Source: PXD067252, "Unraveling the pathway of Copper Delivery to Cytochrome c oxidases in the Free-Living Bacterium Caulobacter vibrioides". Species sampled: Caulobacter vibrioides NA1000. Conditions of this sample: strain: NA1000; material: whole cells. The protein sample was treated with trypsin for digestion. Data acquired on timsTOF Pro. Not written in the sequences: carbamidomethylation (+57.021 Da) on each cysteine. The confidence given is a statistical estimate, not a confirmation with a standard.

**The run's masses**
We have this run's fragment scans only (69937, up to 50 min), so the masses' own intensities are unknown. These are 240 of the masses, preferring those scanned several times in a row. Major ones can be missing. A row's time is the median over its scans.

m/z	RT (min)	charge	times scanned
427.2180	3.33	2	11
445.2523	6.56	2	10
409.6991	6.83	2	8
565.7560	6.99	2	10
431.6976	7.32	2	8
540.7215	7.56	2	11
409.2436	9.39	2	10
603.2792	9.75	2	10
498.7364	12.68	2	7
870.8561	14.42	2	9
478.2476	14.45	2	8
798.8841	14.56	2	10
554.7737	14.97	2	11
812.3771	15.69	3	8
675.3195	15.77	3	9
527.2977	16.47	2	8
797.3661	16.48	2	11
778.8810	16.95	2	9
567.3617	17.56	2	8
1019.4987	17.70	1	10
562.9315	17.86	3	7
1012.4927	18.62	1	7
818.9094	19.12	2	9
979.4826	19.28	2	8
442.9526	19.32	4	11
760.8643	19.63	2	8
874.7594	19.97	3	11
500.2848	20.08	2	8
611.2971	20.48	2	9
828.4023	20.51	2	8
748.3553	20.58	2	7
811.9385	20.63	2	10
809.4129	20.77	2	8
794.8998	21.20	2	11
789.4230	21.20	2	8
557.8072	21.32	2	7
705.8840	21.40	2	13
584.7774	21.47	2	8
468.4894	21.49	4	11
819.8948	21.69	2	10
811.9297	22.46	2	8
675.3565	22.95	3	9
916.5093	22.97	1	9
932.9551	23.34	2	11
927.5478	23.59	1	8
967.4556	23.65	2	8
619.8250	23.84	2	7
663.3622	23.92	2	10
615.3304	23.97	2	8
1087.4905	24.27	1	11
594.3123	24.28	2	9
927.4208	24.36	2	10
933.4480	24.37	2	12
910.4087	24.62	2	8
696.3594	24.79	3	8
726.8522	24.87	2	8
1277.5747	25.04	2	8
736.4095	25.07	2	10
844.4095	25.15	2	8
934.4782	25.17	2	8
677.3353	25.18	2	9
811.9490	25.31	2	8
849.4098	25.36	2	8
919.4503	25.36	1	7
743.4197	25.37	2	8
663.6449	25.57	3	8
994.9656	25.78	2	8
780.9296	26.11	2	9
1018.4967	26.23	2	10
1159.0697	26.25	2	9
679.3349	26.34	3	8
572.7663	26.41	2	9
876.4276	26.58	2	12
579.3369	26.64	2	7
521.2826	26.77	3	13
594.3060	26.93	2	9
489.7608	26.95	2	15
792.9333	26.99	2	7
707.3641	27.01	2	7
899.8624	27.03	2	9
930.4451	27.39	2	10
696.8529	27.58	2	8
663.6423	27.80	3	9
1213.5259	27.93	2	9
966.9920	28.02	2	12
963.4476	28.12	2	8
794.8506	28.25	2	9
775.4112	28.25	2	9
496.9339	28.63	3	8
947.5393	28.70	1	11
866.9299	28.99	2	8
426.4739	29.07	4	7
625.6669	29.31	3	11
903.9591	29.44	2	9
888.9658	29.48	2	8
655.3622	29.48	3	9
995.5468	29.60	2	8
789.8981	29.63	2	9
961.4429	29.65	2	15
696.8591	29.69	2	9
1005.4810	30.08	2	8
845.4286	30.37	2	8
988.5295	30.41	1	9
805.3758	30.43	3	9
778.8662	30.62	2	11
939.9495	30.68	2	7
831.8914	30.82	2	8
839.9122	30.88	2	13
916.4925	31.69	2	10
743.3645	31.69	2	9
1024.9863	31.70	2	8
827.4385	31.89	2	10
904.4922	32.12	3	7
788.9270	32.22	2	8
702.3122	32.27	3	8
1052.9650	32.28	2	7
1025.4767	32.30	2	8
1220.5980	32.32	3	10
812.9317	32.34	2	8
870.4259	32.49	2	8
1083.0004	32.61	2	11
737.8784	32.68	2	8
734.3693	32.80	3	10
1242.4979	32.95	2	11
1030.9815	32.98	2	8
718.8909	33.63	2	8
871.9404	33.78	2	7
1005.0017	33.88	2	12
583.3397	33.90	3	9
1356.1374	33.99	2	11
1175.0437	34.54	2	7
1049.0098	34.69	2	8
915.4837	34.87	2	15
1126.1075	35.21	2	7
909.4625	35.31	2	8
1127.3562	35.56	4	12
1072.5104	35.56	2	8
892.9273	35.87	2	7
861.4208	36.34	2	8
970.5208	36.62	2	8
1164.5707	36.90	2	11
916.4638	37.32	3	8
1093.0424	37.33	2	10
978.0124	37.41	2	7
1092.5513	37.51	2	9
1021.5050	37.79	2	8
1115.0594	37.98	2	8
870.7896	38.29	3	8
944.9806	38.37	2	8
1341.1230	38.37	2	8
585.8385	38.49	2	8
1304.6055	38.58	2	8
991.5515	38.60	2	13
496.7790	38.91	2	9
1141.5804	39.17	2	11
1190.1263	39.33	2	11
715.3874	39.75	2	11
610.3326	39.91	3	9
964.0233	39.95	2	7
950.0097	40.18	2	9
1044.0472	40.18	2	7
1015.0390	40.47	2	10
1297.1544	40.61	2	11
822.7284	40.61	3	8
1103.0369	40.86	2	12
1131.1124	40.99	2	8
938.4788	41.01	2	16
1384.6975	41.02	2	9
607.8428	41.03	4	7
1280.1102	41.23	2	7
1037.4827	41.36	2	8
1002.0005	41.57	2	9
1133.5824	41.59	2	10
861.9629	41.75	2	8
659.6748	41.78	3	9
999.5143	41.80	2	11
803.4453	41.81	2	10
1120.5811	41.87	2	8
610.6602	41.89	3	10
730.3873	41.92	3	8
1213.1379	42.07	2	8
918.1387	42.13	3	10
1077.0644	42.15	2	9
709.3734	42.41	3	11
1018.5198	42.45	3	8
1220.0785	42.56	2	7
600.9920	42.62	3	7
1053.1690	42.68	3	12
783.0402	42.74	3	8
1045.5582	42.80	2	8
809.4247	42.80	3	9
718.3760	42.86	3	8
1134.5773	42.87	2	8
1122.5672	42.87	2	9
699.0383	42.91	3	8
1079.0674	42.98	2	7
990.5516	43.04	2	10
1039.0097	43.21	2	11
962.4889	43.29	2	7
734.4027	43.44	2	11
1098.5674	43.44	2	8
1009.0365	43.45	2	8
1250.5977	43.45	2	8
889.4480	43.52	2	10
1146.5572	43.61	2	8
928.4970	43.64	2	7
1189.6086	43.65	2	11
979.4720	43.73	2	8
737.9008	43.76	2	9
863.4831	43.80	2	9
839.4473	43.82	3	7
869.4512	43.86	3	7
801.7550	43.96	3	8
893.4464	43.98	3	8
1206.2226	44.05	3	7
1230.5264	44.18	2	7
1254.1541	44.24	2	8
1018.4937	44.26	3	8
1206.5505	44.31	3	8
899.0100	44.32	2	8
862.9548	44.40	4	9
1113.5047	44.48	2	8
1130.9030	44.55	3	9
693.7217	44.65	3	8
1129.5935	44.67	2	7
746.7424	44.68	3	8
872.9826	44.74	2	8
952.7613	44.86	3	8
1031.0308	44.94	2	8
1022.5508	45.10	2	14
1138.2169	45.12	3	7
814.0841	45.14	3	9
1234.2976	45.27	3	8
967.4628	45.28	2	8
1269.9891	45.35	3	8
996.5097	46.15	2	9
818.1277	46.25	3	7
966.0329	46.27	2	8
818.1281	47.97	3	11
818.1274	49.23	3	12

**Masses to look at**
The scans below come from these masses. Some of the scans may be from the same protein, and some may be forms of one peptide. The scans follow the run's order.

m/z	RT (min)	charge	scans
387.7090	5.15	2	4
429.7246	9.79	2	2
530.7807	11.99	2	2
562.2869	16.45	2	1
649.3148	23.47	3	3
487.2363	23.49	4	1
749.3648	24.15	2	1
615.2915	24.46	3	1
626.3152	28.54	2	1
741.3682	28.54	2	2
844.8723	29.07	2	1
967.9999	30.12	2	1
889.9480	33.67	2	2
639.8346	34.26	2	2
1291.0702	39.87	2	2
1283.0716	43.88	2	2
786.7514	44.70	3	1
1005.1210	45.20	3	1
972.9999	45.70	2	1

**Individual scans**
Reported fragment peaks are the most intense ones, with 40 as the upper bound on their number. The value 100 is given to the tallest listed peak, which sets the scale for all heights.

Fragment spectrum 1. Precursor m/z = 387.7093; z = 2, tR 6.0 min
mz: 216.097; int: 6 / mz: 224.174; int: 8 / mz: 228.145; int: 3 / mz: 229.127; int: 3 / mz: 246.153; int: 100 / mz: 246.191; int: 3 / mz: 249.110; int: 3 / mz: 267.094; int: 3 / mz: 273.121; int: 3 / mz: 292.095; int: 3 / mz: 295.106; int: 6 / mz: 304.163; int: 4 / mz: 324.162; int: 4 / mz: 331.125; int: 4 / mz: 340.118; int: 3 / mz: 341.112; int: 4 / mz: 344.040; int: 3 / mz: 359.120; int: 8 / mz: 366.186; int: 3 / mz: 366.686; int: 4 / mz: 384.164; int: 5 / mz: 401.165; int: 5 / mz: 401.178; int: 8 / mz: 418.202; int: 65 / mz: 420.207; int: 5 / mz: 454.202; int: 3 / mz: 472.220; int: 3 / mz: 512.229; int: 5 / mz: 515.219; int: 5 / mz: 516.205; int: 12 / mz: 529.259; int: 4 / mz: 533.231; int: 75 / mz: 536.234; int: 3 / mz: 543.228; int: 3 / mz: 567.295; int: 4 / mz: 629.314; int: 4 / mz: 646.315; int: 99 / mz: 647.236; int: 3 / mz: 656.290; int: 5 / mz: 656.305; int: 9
Fragment assignments:
ion	m/z
y2	246.153
y4	418.202
y5	533.231
y6	646.315
b5	529.259
y2-18	228.145
y2-17	229.127
y4-17	401.178
y5-18	515.219
y5-17	516.205
b2-18	224.174
b5-17	512.229
DGDA internal	359.120
LDGD internal	401.165
Candidate: KLDGDAR (very strong, 98%)
Source protein: Metal-dependent hydrolase (CCNA_02012, A0A0H3C8R5)

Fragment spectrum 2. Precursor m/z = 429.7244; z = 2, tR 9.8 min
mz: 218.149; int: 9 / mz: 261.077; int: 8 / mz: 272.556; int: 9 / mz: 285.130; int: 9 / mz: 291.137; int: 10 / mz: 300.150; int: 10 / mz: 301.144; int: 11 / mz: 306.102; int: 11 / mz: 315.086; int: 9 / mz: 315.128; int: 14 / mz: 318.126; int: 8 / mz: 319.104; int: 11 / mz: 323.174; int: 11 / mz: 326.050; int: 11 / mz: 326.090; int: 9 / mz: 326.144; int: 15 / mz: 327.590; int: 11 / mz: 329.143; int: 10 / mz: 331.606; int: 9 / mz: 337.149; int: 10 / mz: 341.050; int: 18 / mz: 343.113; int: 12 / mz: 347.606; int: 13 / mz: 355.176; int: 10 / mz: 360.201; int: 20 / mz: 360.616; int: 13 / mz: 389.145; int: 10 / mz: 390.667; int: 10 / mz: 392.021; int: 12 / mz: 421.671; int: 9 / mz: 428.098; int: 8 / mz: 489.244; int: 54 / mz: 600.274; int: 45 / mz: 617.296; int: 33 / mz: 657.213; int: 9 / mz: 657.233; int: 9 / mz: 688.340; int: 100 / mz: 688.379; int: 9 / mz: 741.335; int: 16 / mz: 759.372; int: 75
Fragment assignments:
ion	m/z
y3	360.201
y4	489.244
y6	688.340
y7	759.372
y5-17	600.274
y5-18^2	300.150
Candidate: VAAQENAR (very strong, 99%)
Source protein: Energy-dependent translational throttle protein EttA (ettA, A0A0H3CA59)

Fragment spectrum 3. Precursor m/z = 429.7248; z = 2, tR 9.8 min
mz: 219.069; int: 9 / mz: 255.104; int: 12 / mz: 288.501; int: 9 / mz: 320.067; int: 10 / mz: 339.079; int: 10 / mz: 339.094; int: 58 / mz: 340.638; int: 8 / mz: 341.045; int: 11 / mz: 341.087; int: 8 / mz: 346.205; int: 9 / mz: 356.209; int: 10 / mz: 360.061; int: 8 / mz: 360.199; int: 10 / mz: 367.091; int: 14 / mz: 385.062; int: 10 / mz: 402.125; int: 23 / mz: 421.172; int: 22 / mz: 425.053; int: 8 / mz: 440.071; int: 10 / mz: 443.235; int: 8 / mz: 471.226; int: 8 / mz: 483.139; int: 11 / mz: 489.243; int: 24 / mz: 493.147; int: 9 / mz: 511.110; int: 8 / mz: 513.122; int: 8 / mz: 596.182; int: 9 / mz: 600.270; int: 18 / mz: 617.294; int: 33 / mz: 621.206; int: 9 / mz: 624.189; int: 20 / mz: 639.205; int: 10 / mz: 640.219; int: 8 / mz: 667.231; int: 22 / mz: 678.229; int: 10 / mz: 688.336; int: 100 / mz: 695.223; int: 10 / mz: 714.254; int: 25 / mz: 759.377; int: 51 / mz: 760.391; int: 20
Same precursor as scan 2 and at about the same time. The peaks in common include scan 2's y3, y4, y6 and y7.
Fragment assignments:
ion	m/z
y3	360.199
y4	489.243
y5	617.294
y6	688.336
y7	759.377
y4-18	471.226
y5-17	600.270
Candidate: VAAQENAR (very strong, 99%)
Source protein: Energy-dependent translational throttle protein EttA (ettA, A0A0H3CA59)

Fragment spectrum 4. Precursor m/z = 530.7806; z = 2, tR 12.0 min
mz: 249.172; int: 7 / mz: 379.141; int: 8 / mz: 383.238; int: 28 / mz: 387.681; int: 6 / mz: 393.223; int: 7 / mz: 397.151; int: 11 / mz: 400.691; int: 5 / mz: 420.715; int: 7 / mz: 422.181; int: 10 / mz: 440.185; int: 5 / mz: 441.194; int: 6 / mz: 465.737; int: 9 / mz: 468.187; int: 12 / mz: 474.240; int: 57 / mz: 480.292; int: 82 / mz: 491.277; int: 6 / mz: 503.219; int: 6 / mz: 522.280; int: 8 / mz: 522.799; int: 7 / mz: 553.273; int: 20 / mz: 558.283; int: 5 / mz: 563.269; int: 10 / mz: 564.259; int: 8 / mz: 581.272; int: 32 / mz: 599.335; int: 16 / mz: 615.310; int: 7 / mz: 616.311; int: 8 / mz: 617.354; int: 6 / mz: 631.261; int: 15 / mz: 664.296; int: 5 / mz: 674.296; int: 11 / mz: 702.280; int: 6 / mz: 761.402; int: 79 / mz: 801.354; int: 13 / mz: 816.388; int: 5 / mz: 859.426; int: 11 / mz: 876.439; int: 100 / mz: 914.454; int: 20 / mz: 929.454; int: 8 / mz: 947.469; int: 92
Fragment assignments:
ion	m/z
y3	383.238
y4	480.292
y5	617.354
y7	761.402
y8	876.439
y9	947.469
y9^2	474.240
b6	581.272
b9	914.454
y9-18	929.454
a6	553.273
DGSH internal	397.151
Candidate: IADGSHPHVK (very strong, 99%)
Source protein: Metal-dependent hydrolase (CCNA_02012, A0A0H3C8R5)

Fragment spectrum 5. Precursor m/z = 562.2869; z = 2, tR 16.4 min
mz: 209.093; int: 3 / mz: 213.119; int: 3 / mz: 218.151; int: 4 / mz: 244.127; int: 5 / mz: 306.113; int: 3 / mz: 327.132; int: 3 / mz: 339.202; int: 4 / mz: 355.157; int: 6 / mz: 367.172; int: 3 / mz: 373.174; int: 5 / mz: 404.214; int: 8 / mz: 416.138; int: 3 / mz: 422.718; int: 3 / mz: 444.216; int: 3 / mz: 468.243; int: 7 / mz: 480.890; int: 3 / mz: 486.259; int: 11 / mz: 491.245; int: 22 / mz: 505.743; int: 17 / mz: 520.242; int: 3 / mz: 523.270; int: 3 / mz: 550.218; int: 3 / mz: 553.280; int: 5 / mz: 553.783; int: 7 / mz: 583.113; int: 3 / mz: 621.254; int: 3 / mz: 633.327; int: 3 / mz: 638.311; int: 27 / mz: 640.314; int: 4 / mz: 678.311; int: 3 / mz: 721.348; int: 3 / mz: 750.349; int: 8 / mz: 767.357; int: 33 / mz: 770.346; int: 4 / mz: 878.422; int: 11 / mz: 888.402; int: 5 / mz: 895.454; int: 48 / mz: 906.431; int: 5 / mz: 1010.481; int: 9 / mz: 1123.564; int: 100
Fragment assignments:
ion	m/z
y2	218.151
y4	404.214
y5	491.245
y6	638.311
y7	767.357
y8	895.454
y9	1010.481
y9^2	505.743
b4	486.259
b5	633.327
b8	906.431
y8-17	878.422
b3-18	339.202
b4-18	468.243
b8-18	888.402
parent-18^2	553.280
parent	1123.564
DKE internal	373.174
DKEF internal	520.242
parent-18^2 isotope	553.783
Candidate: LDKEFSGEAK (very strong, 99%)
Source protein: Energy-dependent translational throttle protein EttA (ettA, A0A0H3CA59)

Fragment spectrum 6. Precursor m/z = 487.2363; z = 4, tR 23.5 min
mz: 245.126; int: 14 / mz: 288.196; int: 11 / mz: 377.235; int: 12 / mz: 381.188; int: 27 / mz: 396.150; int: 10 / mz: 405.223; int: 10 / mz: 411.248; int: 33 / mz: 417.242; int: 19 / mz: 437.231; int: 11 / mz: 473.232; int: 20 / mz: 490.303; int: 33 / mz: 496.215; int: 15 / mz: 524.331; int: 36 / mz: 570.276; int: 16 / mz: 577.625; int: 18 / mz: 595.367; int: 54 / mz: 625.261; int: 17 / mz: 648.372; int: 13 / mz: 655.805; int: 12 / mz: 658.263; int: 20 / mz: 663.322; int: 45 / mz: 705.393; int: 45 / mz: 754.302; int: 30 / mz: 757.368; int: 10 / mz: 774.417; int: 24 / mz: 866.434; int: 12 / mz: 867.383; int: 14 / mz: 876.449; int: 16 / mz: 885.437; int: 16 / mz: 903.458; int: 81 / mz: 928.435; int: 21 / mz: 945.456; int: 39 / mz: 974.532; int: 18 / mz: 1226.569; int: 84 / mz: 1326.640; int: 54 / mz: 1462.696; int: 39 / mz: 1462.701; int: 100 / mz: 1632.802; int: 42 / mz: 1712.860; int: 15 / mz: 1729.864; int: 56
Fragment assignments:
ion	m/z
y3	417.242
y7	945.456
y7^2	473.232
y9^2	570.276
y10	1226.569
y11^2	663.322
y12	1462.696
y14	1632.802
y15	1729.864
y7-17	928.435
PGIH internal	405.223
PCRDE internal	658.263
Candidate: DTPGIHVSGHPCRDELR (very strong, 99%)
Source protein: Metal-dependent hydrolase (CCNA_02012, A0A0H3C8R5)
Another precursor seems to contribute: AAHTDEELAIVHR, charge 3, m/z 487.92; its peaks: b4 381.188, y3 411.248, b5 496.215, y4 524.331, y5 595.367, b6 625.261, b7 754.302, b8 867.383

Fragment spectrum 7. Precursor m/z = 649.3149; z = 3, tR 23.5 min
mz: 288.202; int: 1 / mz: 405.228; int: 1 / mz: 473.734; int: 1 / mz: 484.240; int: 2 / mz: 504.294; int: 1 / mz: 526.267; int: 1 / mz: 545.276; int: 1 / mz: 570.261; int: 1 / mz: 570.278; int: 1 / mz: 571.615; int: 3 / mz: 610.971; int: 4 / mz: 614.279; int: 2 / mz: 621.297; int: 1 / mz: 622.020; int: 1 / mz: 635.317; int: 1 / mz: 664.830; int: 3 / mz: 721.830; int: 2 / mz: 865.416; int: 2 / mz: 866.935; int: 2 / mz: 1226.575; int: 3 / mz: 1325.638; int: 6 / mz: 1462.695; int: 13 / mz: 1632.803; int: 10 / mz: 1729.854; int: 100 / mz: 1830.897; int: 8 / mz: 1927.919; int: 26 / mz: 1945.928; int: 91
Same neutral mass as scan 6, in a different charge state and at about the same time. Shared peaks include scan 6's y9^2, y10, y12, y14 and y15.
Fragment assignments:
ion	m/z
y2	288.202
y9^2	570.278
y10	1226.575
y11	1325.638
y12	1462.695
y14	1632.803
y15	1729.854
y16	1830.897
y16^3	610.971
b5	484.240
b6	621.297
parent	1945.928
PGIHV internal	504.294
Candidate: DTPGIHVSGHPCRDELR (very strong, 99%)
Source protein: Metal-dependent hydrolase (CCNA_02012, A0A0H3C8R5)

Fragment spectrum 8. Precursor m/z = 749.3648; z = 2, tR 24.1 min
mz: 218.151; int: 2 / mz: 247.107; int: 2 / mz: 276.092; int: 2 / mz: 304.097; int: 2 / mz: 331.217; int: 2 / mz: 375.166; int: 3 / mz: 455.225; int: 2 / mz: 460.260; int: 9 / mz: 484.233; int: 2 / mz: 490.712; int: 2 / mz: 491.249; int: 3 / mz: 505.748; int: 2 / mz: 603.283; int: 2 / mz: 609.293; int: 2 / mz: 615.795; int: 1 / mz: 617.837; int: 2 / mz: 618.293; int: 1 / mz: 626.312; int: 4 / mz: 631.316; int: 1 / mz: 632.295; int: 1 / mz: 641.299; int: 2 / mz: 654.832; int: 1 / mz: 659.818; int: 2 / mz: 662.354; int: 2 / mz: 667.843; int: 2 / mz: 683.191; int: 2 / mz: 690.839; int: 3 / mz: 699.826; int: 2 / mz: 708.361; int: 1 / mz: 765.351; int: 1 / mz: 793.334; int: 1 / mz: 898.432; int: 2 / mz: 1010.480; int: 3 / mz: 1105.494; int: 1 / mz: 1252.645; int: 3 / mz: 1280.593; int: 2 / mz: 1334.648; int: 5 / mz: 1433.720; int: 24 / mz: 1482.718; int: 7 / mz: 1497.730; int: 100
Relative to scan 5, this peptide measures about 374.16 Da heavier. Shared peaks include that scan's y2, y5, y9 and y9^2. Shifted by that mass: scan 5's b8 to 1280.593 (b12 here).
Fragment assignments:
ion	m/z
y2	218.151
y5	491.249
y9	1010.480
y9^2	505.748
y12^2	626.312
y13^2	699.826
b2	247.107
b4	375.166
b6	603.283
b12	1280.593
y13-18^2	690.839
parent	1497.730
Candidate: VM[Oxidation]AGLDKEFSGEAK (strong, 90%)
Source protein: Energy-dependent translational throttle protein EttA (ettA, A0A0H3CA59)

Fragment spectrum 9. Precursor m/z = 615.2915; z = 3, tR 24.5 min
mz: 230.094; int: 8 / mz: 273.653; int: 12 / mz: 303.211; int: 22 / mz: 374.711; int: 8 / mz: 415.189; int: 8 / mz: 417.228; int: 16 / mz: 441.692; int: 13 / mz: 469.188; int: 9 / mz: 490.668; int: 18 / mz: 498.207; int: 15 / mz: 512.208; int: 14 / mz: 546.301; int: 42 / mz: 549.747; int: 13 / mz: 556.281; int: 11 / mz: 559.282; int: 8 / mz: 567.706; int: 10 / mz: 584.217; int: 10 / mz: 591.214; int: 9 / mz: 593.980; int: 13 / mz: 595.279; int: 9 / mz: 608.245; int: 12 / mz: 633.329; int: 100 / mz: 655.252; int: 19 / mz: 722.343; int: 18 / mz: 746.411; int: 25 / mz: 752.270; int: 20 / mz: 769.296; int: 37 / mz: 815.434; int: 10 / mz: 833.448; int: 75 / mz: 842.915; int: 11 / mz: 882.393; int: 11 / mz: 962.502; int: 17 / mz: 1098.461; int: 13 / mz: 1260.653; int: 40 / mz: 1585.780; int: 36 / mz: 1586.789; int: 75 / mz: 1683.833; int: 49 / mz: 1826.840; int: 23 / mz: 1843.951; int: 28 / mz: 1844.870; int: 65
Fragment assignments:
ion	m/z
y2	303.211
y5	546.301
y5^2	273.653
y6	633.329
y7	746.411
y8	833.448
y8^2	417.228
y9	962.502
y12	1260.653
y15	1586.789
y16	1683.833
b4	469.188
b5	584.217
b6	655.252
b7	769.296
b8	882.393
b10	1098.461
y8-18	815.434
b7-17	752.270
a2	230.094
PNDAN internal	512.208
Candidate: CPPNDANIESLSGGEKR (very strong, 99%)
Source protein: Energy-dependent translational throttle protein EttA (ettA, A0A0H3CA59)

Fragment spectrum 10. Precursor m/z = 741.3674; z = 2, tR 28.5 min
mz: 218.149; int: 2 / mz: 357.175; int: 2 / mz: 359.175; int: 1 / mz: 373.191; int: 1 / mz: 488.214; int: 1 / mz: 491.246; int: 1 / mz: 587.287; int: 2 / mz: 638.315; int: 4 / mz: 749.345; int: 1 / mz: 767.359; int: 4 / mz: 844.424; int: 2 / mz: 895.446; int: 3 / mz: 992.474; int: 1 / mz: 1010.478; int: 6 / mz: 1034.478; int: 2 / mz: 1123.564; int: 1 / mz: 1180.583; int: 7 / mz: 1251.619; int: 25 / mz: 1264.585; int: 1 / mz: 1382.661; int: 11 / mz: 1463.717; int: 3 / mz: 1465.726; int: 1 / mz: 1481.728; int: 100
Compared with scan 8, the neutral mass is about 15.99 Da lighter. Shared peaks include scan 8's y2, y5 and y9. Shifted by that mass: scan 8's b4 to 359.175, b6 to 587.287, b12 to 1264.585.
Fragment assignments:
ion	m/z
y2	218.149
y5	491.246
y6	638.315
y7	767.359
y8	895.446
y9	1010.478
y10	1123.564
y11	1180.583
y12	1251.619
y13	1382.661
b4	359.175
b6	587.287
b8	844.424
b12	1264.585
y7-18	749.345
y9-18	992.474
parent	1481.728
AGLD internal	357.175
MAGL internal	373.191
Candidate: VMAGLDKEFSGEAK (very strong, 99%)
Source protein: Energy-dependent translational throttle protein EttA (ettA, A0A0H3CA59)

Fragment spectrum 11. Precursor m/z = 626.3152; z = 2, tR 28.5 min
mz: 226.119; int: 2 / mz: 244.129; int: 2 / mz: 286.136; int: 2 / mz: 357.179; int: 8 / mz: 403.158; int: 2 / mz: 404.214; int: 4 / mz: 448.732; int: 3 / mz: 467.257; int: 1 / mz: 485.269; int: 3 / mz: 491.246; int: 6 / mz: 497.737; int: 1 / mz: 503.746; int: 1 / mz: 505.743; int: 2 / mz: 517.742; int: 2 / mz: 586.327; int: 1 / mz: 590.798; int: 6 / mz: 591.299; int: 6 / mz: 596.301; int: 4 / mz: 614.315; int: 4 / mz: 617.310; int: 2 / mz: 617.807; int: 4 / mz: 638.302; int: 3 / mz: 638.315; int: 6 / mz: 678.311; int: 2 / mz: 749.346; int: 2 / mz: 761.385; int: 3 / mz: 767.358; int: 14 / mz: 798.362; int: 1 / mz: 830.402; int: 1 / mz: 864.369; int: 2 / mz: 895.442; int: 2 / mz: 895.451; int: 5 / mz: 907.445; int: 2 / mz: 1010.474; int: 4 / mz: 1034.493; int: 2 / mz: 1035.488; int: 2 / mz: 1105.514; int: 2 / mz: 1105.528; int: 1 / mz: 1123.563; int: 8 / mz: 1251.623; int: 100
Compared with scan 5, the neutral mass is about 128.06 Da heavier. Shared peaks include that scan's y4, y5, y6, y7, y8, y9 and y9^2. Shifted by that mass: that scan's b4 to 614.315 (b6 here), b5 to 761.385 (b7 here), b8 to 1034.493 (b10 here).
Fragment assignments:
ion	m/z
y4	404.214
y5	491.246
y6	638.315
y7	767.358
y8	895.451
y9	1010.474
y9^2	505.743
y10	1123.563
y11^2	590.798
b4	357.179
b5	485.269
b6	614.315
b7	761.385
b10	1034.493
b10^2	517.742
b11	1105.514
y7-18	749.346
b5-18	467.257
b6-18	596.301
b8-18	830.402
parent-18^2	617.310
parent-17^2	617.807
parent	1251.623
DK internal	244.129
y11^2 isotope	591.299
b10 isotope	1035.488
Candidate: AGLDKEFSGEAK (very strong, 99%)
Source protein: Energy-dependent translational throttle protein EttA (ettA, A0A0H3CA59)

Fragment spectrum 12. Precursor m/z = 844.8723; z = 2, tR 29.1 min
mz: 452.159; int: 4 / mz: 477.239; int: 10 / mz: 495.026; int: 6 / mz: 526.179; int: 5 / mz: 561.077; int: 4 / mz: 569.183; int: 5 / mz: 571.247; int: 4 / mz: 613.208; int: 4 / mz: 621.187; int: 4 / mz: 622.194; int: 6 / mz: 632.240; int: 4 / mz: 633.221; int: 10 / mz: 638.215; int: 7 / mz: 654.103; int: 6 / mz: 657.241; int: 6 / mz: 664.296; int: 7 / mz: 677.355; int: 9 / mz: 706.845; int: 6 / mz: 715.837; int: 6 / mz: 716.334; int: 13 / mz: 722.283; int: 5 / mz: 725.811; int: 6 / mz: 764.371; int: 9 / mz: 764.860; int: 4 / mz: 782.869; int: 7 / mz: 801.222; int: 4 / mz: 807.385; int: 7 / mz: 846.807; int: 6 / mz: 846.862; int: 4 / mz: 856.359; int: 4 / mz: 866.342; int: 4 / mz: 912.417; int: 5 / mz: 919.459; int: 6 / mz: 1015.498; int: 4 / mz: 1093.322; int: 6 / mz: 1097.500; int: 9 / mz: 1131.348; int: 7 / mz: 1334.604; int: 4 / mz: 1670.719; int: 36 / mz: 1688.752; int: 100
Fragment assignments:
ion	m/z
y5	477.239
y7	677.355
y9	919.459
y13	1334.604
y14^2	716.334
y15^2	764.860
y10-18	1015.498
b4-18	452.159
b6-18	638.215
b8-17	866.342
parent	1688.752
Candidate: CPPN[Deamidated]DANIESLSGGEK (moderate, 70%); else CPPNDAN[Deamidated]IESLSGGEK (very weak, 20%)
The fragments leave the site open.
Source protein: Energy-dependent translational throttle protein EttA (ettA, A0A0H3CA59)

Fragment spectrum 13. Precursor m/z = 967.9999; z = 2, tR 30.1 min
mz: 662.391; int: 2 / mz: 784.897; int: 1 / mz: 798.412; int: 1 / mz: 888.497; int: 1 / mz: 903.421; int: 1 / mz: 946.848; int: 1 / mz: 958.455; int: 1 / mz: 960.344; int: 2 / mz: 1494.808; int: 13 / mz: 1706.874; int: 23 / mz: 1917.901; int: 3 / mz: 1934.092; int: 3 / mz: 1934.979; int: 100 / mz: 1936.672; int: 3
Fragment assignments:
ion	m/z
y14	1494.808
y16	1706.874
Candidate: IDPDPQLGAPTDEAAIRR (weak, 60%)
Source protein: Metal-dependent hydrolase (CCNA_02012, A0A0H3C8R5), if the peptide is right

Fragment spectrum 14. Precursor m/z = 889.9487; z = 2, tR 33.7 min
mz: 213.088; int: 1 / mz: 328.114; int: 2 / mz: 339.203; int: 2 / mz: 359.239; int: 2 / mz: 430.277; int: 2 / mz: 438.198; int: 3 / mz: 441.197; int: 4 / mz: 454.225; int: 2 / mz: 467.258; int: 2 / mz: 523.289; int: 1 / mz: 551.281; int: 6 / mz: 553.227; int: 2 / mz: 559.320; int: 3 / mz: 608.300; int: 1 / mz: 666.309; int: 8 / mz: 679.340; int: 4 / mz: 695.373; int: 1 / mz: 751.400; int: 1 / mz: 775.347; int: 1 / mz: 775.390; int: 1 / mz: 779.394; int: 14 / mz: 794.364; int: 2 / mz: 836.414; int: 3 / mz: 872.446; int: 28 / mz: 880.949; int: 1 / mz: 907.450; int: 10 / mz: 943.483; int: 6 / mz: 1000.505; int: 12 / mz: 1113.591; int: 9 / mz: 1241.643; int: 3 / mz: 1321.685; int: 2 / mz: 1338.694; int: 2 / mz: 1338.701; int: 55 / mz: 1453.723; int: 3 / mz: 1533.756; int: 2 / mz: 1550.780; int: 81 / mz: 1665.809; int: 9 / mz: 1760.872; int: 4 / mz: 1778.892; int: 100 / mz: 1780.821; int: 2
Fragment assignments:
ion	m/z
y3	359.239
y4	430.277
y5	559.320
y7	775.390
y8	872.446
y9	943.483
y10	1000.505
y11	1113.591
y12	1241.643
y13	1338.701
y14	1453.723
y15	1550.780
y16	1665.809
b4	441.197
b6	666.309
b7	779.394
b8	836.414
b9	907.450
y13-17	1321.685
y15-17	1533.756
a7	751.400
parent-18^2	880.949
parent	1778.892
DP internal	213.088
DPD internal	328.114
PQL internal	339.203
PDPQ internal	438.198
PQLGA internal	467.258
PDPQL internal	551.281
PDPQLG internal	608.300
Candidate: IDPDPQLGAPTDEAAIR (very strong, 99%)
Source protein: Metal-dependent hydrolase (CCNA_02012, A0A0H3C8R5)

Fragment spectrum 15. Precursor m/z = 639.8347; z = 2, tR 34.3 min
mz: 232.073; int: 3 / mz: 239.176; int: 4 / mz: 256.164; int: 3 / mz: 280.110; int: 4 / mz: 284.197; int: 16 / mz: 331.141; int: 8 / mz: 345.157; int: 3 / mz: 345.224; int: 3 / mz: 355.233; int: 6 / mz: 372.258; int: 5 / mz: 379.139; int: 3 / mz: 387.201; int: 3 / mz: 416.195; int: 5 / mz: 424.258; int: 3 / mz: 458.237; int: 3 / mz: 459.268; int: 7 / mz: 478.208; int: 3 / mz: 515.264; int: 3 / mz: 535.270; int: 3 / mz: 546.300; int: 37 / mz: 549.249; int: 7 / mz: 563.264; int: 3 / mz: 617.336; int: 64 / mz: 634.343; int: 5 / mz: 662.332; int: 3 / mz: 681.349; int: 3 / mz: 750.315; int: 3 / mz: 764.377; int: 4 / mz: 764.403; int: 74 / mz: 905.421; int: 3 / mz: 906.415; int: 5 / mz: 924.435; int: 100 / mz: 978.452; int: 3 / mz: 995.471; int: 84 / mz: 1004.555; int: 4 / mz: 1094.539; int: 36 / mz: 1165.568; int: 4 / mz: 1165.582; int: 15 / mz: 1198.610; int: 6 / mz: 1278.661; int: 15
Fragment assignments:
ion	m/z
y3	345.224
y4	459.268
y5	546.300
y6	617.336
y7	764.403
y8	924.435
y9	995.471
y10	1094.539
y11	1165.582
b3	284.197
b4	355.233
b5	515.264
b6	662.332
y9-17	978.452
parent	1278.661
AC internal	232.073
VAC internal	331.141
VACF internal	478.208
Candidate: IAVACFASNVAR (very strong, 99%)
Source protein: Metal-dependent hydrolase (CCNA_02012, A0A0H3C8R5)

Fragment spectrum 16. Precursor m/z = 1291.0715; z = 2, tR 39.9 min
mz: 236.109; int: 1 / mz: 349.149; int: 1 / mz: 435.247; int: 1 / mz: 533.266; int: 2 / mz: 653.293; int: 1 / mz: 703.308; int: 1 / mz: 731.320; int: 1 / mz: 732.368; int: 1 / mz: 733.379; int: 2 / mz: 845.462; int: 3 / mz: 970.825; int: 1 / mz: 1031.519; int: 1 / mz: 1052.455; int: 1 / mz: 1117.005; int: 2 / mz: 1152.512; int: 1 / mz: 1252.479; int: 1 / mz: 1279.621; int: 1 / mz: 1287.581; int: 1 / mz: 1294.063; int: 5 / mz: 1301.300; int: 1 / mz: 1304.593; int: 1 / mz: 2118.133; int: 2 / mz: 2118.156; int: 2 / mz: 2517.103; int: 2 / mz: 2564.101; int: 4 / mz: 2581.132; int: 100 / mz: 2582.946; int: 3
Fragment assignments:
ion	m/z
y5	653.293
y19^2	1117.005
y20^2	1152.512
b3	349.149
b5	533.266
b7	732.368
b8	845.462
b10	1031.519
parent	2581.132
Candidate: YNALAAQLGEEYTDELM[Oxidation]EEM[Oxidation]TK (strong, 90%)
Source protein: Energy-dependent translational throttle protein EttA (ettA, A0A0H3CA59)

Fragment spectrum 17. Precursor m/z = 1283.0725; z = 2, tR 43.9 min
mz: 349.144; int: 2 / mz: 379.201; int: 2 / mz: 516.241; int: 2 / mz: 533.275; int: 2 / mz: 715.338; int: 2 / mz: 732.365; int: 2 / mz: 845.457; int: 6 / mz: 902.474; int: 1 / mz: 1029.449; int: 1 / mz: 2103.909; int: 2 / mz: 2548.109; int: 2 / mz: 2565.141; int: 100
Compared with scan 16, the neutral mass is about 16.00 Da lighter. The peaks in common include scan 16's b3, b5, b7 and b8.
Fragment assignments:
ion	m/z
y3	379.201
y18	2103.909
b3	349.144
b5	533.275
b7	732.365
b8	845.457
b9	902.474
b5-17	516.241
b7-17	715.338
parent	2565.141
Candidate: YNALAAQLGEEYTDELM[Oxidation]EEMTK (strong, 85%)
Source protein: Energy-dependent translational throttle protein EttA (ettA, A0A0H3CA59)

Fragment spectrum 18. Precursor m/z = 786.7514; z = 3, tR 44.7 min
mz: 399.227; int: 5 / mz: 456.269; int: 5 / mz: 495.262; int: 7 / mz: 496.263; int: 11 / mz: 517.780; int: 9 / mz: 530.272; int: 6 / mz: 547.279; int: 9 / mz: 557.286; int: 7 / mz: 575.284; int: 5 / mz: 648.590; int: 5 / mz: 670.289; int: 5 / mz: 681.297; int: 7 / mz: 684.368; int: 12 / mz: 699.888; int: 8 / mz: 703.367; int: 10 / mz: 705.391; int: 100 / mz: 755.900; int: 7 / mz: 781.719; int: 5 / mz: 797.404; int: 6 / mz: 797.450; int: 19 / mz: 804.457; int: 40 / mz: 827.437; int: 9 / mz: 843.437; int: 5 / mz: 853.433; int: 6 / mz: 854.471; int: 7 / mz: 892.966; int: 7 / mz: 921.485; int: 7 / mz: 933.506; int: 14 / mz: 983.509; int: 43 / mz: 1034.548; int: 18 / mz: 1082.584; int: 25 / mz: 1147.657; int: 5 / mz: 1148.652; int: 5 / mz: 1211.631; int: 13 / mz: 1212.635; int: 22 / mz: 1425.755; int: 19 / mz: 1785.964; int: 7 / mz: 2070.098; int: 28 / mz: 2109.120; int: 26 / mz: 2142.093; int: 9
Fragment assignments:
ion	m/z
y5	495.262
y7	705.391
y8	804.457
y9	933.506
y10	1034.548
y10^2	517.780
b6	684.368
b7	797.450
b7^2	399.227
b8	854.471
b9	983.509
b10	1082.584
b11	1211.631
b13	1425.755
b15^2	827.437
Candidate: LRDADLLGEVEITEVPLGGSFK (strong, 90%)
Source protein: Metal-dependent hydrolase (CCNA_02012, A0A0H3C8R5)

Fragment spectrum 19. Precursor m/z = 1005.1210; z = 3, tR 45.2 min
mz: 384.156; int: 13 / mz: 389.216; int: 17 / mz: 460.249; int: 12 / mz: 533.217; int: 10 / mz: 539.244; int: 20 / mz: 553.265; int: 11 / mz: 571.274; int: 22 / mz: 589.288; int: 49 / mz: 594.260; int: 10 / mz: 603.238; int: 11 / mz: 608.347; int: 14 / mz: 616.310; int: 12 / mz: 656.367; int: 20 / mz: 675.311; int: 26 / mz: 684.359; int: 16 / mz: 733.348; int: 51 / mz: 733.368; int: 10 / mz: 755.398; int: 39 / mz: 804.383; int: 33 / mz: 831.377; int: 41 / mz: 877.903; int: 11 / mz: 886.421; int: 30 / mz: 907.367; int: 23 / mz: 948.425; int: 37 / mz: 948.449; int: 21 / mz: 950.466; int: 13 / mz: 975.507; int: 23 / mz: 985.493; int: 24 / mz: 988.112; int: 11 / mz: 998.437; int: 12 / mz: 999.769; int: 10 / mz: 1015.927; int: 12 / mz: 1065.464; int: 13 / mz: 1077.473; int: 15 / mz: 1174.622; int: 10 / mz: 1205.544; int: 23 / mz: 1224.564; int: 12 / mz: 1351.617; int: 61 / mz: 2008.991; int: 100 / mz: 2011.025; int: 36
Fragment assignments:
ion	m/z
y3	389.216
y4	460.249
y5	589.288
y7	733.348
y8	804.383
y10	948.449
y11	1077.473
y11^2	539.244
y12	1205.544
y27^3	948.425
b6	571.274
b7	684.359
b8	755.398
b9	886.421
b10	985.493
y12-18^2	594.260
b6-18	553.265
Candidate: LGDEGVLAMVCDSTNVFQEGSAGSEADVR (strong, 90%)
Source protein: Metal-dependent hydrolase (CCNA_02012, A0A0H3C8R5)

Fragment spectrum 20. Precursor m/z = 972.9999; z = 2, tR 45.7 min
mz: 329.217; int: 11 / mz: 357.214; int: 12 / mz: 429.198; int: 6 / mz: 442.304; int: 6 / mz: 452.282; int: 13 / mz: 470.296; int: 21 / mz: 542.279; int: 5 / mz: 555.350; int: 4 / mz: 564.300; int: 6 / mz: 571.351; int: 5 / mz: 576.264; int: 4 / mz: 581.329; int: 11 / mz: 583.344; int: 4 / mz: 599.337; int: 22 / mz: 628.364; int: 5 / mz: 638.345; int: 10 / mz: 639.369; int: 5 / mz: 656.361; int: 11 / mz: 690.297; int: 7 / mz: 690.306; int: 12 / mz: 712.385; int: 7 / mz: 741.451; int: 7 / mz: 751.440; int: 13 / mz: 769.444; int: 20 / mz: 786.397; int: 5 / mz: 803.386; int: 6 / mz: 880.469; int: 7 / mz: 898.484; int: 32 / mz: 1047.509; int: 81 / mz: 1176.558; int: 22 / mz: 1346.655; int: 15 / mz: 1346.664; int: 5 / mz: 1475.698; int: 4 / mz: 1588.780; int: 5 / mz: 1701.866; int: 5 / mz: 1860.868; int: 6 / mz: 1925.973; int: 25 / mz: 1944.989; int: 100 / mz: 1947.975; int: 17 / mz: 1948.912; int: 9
Fragment assignments:
ion	m/z
y5	576.264
y6	690.306
y7	803.386
y9	1047.509
y10	1176.558
y12	1346.655
y13	1475.698
y14	1588.780
y15	1701.866
b4	357.214
b5	470.296
b6	599.337
b7	656.361
b8	769.444
b9	898.484
b5-18	452.282
b6-18	581.329
b7-18	638.345
b8-18	751.440
b9-18	880.469
a4	329.217
a5	442.304
a7	628.364
a8	741.451
parent	1944.989
EGLE internal	429.198
Candidate: SVGLLEGLEPFINDDQAK (very strong, 99%)
Source protein: Metal-dependent hydrolase (CCNA_02012, A0A0H3C8R5)

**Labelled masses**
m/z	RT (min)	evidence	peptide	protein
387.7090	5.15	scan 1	KLDGDAR	Metal-dependent hydrolase (A0A0H3C8R5)
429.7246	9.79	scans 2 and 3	VAAQENAR	ettA
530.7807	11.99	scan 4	IADGSHPHVK	Metal-dependent hydrolase (A0A0H3C8R5)
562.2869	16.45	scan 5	LDKEFSGEAK	ettA
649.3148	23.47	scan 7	DTPGIHVSGHPCRDELR	Metal-dependent hydrolase (A0A0H3C8R5)
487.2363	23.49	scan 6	DTPGIHVSGHPCRDELR	Metal-dependent hydrolase (A0A0H3C8R5)
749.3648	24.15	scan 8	VM[Oxidation]AGLDKEFSGEAK	ettA
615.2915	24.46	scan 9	CPPNDANIESLSGGEKR	ettA
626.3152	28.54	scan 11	AGLDKEFSGEAK	ettA
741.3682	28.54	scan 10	VMAGLDKEFSGEAK	ettA
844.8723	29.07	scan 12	CPPN[Deamidated]DANIESLSGGEK (site uncertain)	ettA
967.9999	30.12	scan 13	IDPDPQLGAPTDEAAIRR (uncertain)	Metal-dependent hydrolase (A0A0H3C8R5), if the peptide is right
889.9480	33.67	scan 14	IDPDPQLGAPTDEAAIR	Metal-dependent hydrolase (A0A0H3C8R5)
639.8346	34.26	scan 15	IAVACFASNVAR	Metal-dependent hydrolase (A0A0H3C8R5)
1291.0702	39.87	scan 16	YNALAAQLGEEYTDELM[Oxidation]EEM[Oxidation]TK	ettA
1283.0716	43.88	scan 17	YNALAAQLGEEYTDELM[Oxidation]EEMTK	ettA
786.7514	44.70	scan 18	LRDADLLGEVEITEVPLGGSFK	Metal-dependent hydrolase (A0A0H3C8R5)
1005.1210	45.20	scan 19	LGDEGVLAMVCDSTNVFQEGSAGSEADVR	Metal-dependent hydrolase (A0A0H3C8R5)
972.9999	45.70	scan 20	SVGLLEGLEPFINDDQAK	Metal-dependent hydrolase (A0A0H3C8R5)

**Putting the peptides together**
- Scans 1, 4, 6, 7, 14, 15, 18, 19 and 20: 8 peptides of Metal-dependent hydrolase (CCNA_02012, A0A0H3C8R5). These scans cover residues 112-133, 171-187, 189-217, 231-242, 273-290, 315-324, 364-380 and 518-524 of its 559 residues. Scan 13 may belong here too.
- Scans 2, 3, 5, 8, 9, 10, 11, 12, 16 and 17: 7 peptides of Energy-dependent translational throttle protein EttA (ettA, A0A0H3CA59). These scans cover residues 52-65, 104-125, 151-167 and 296-303 of its 555 residues.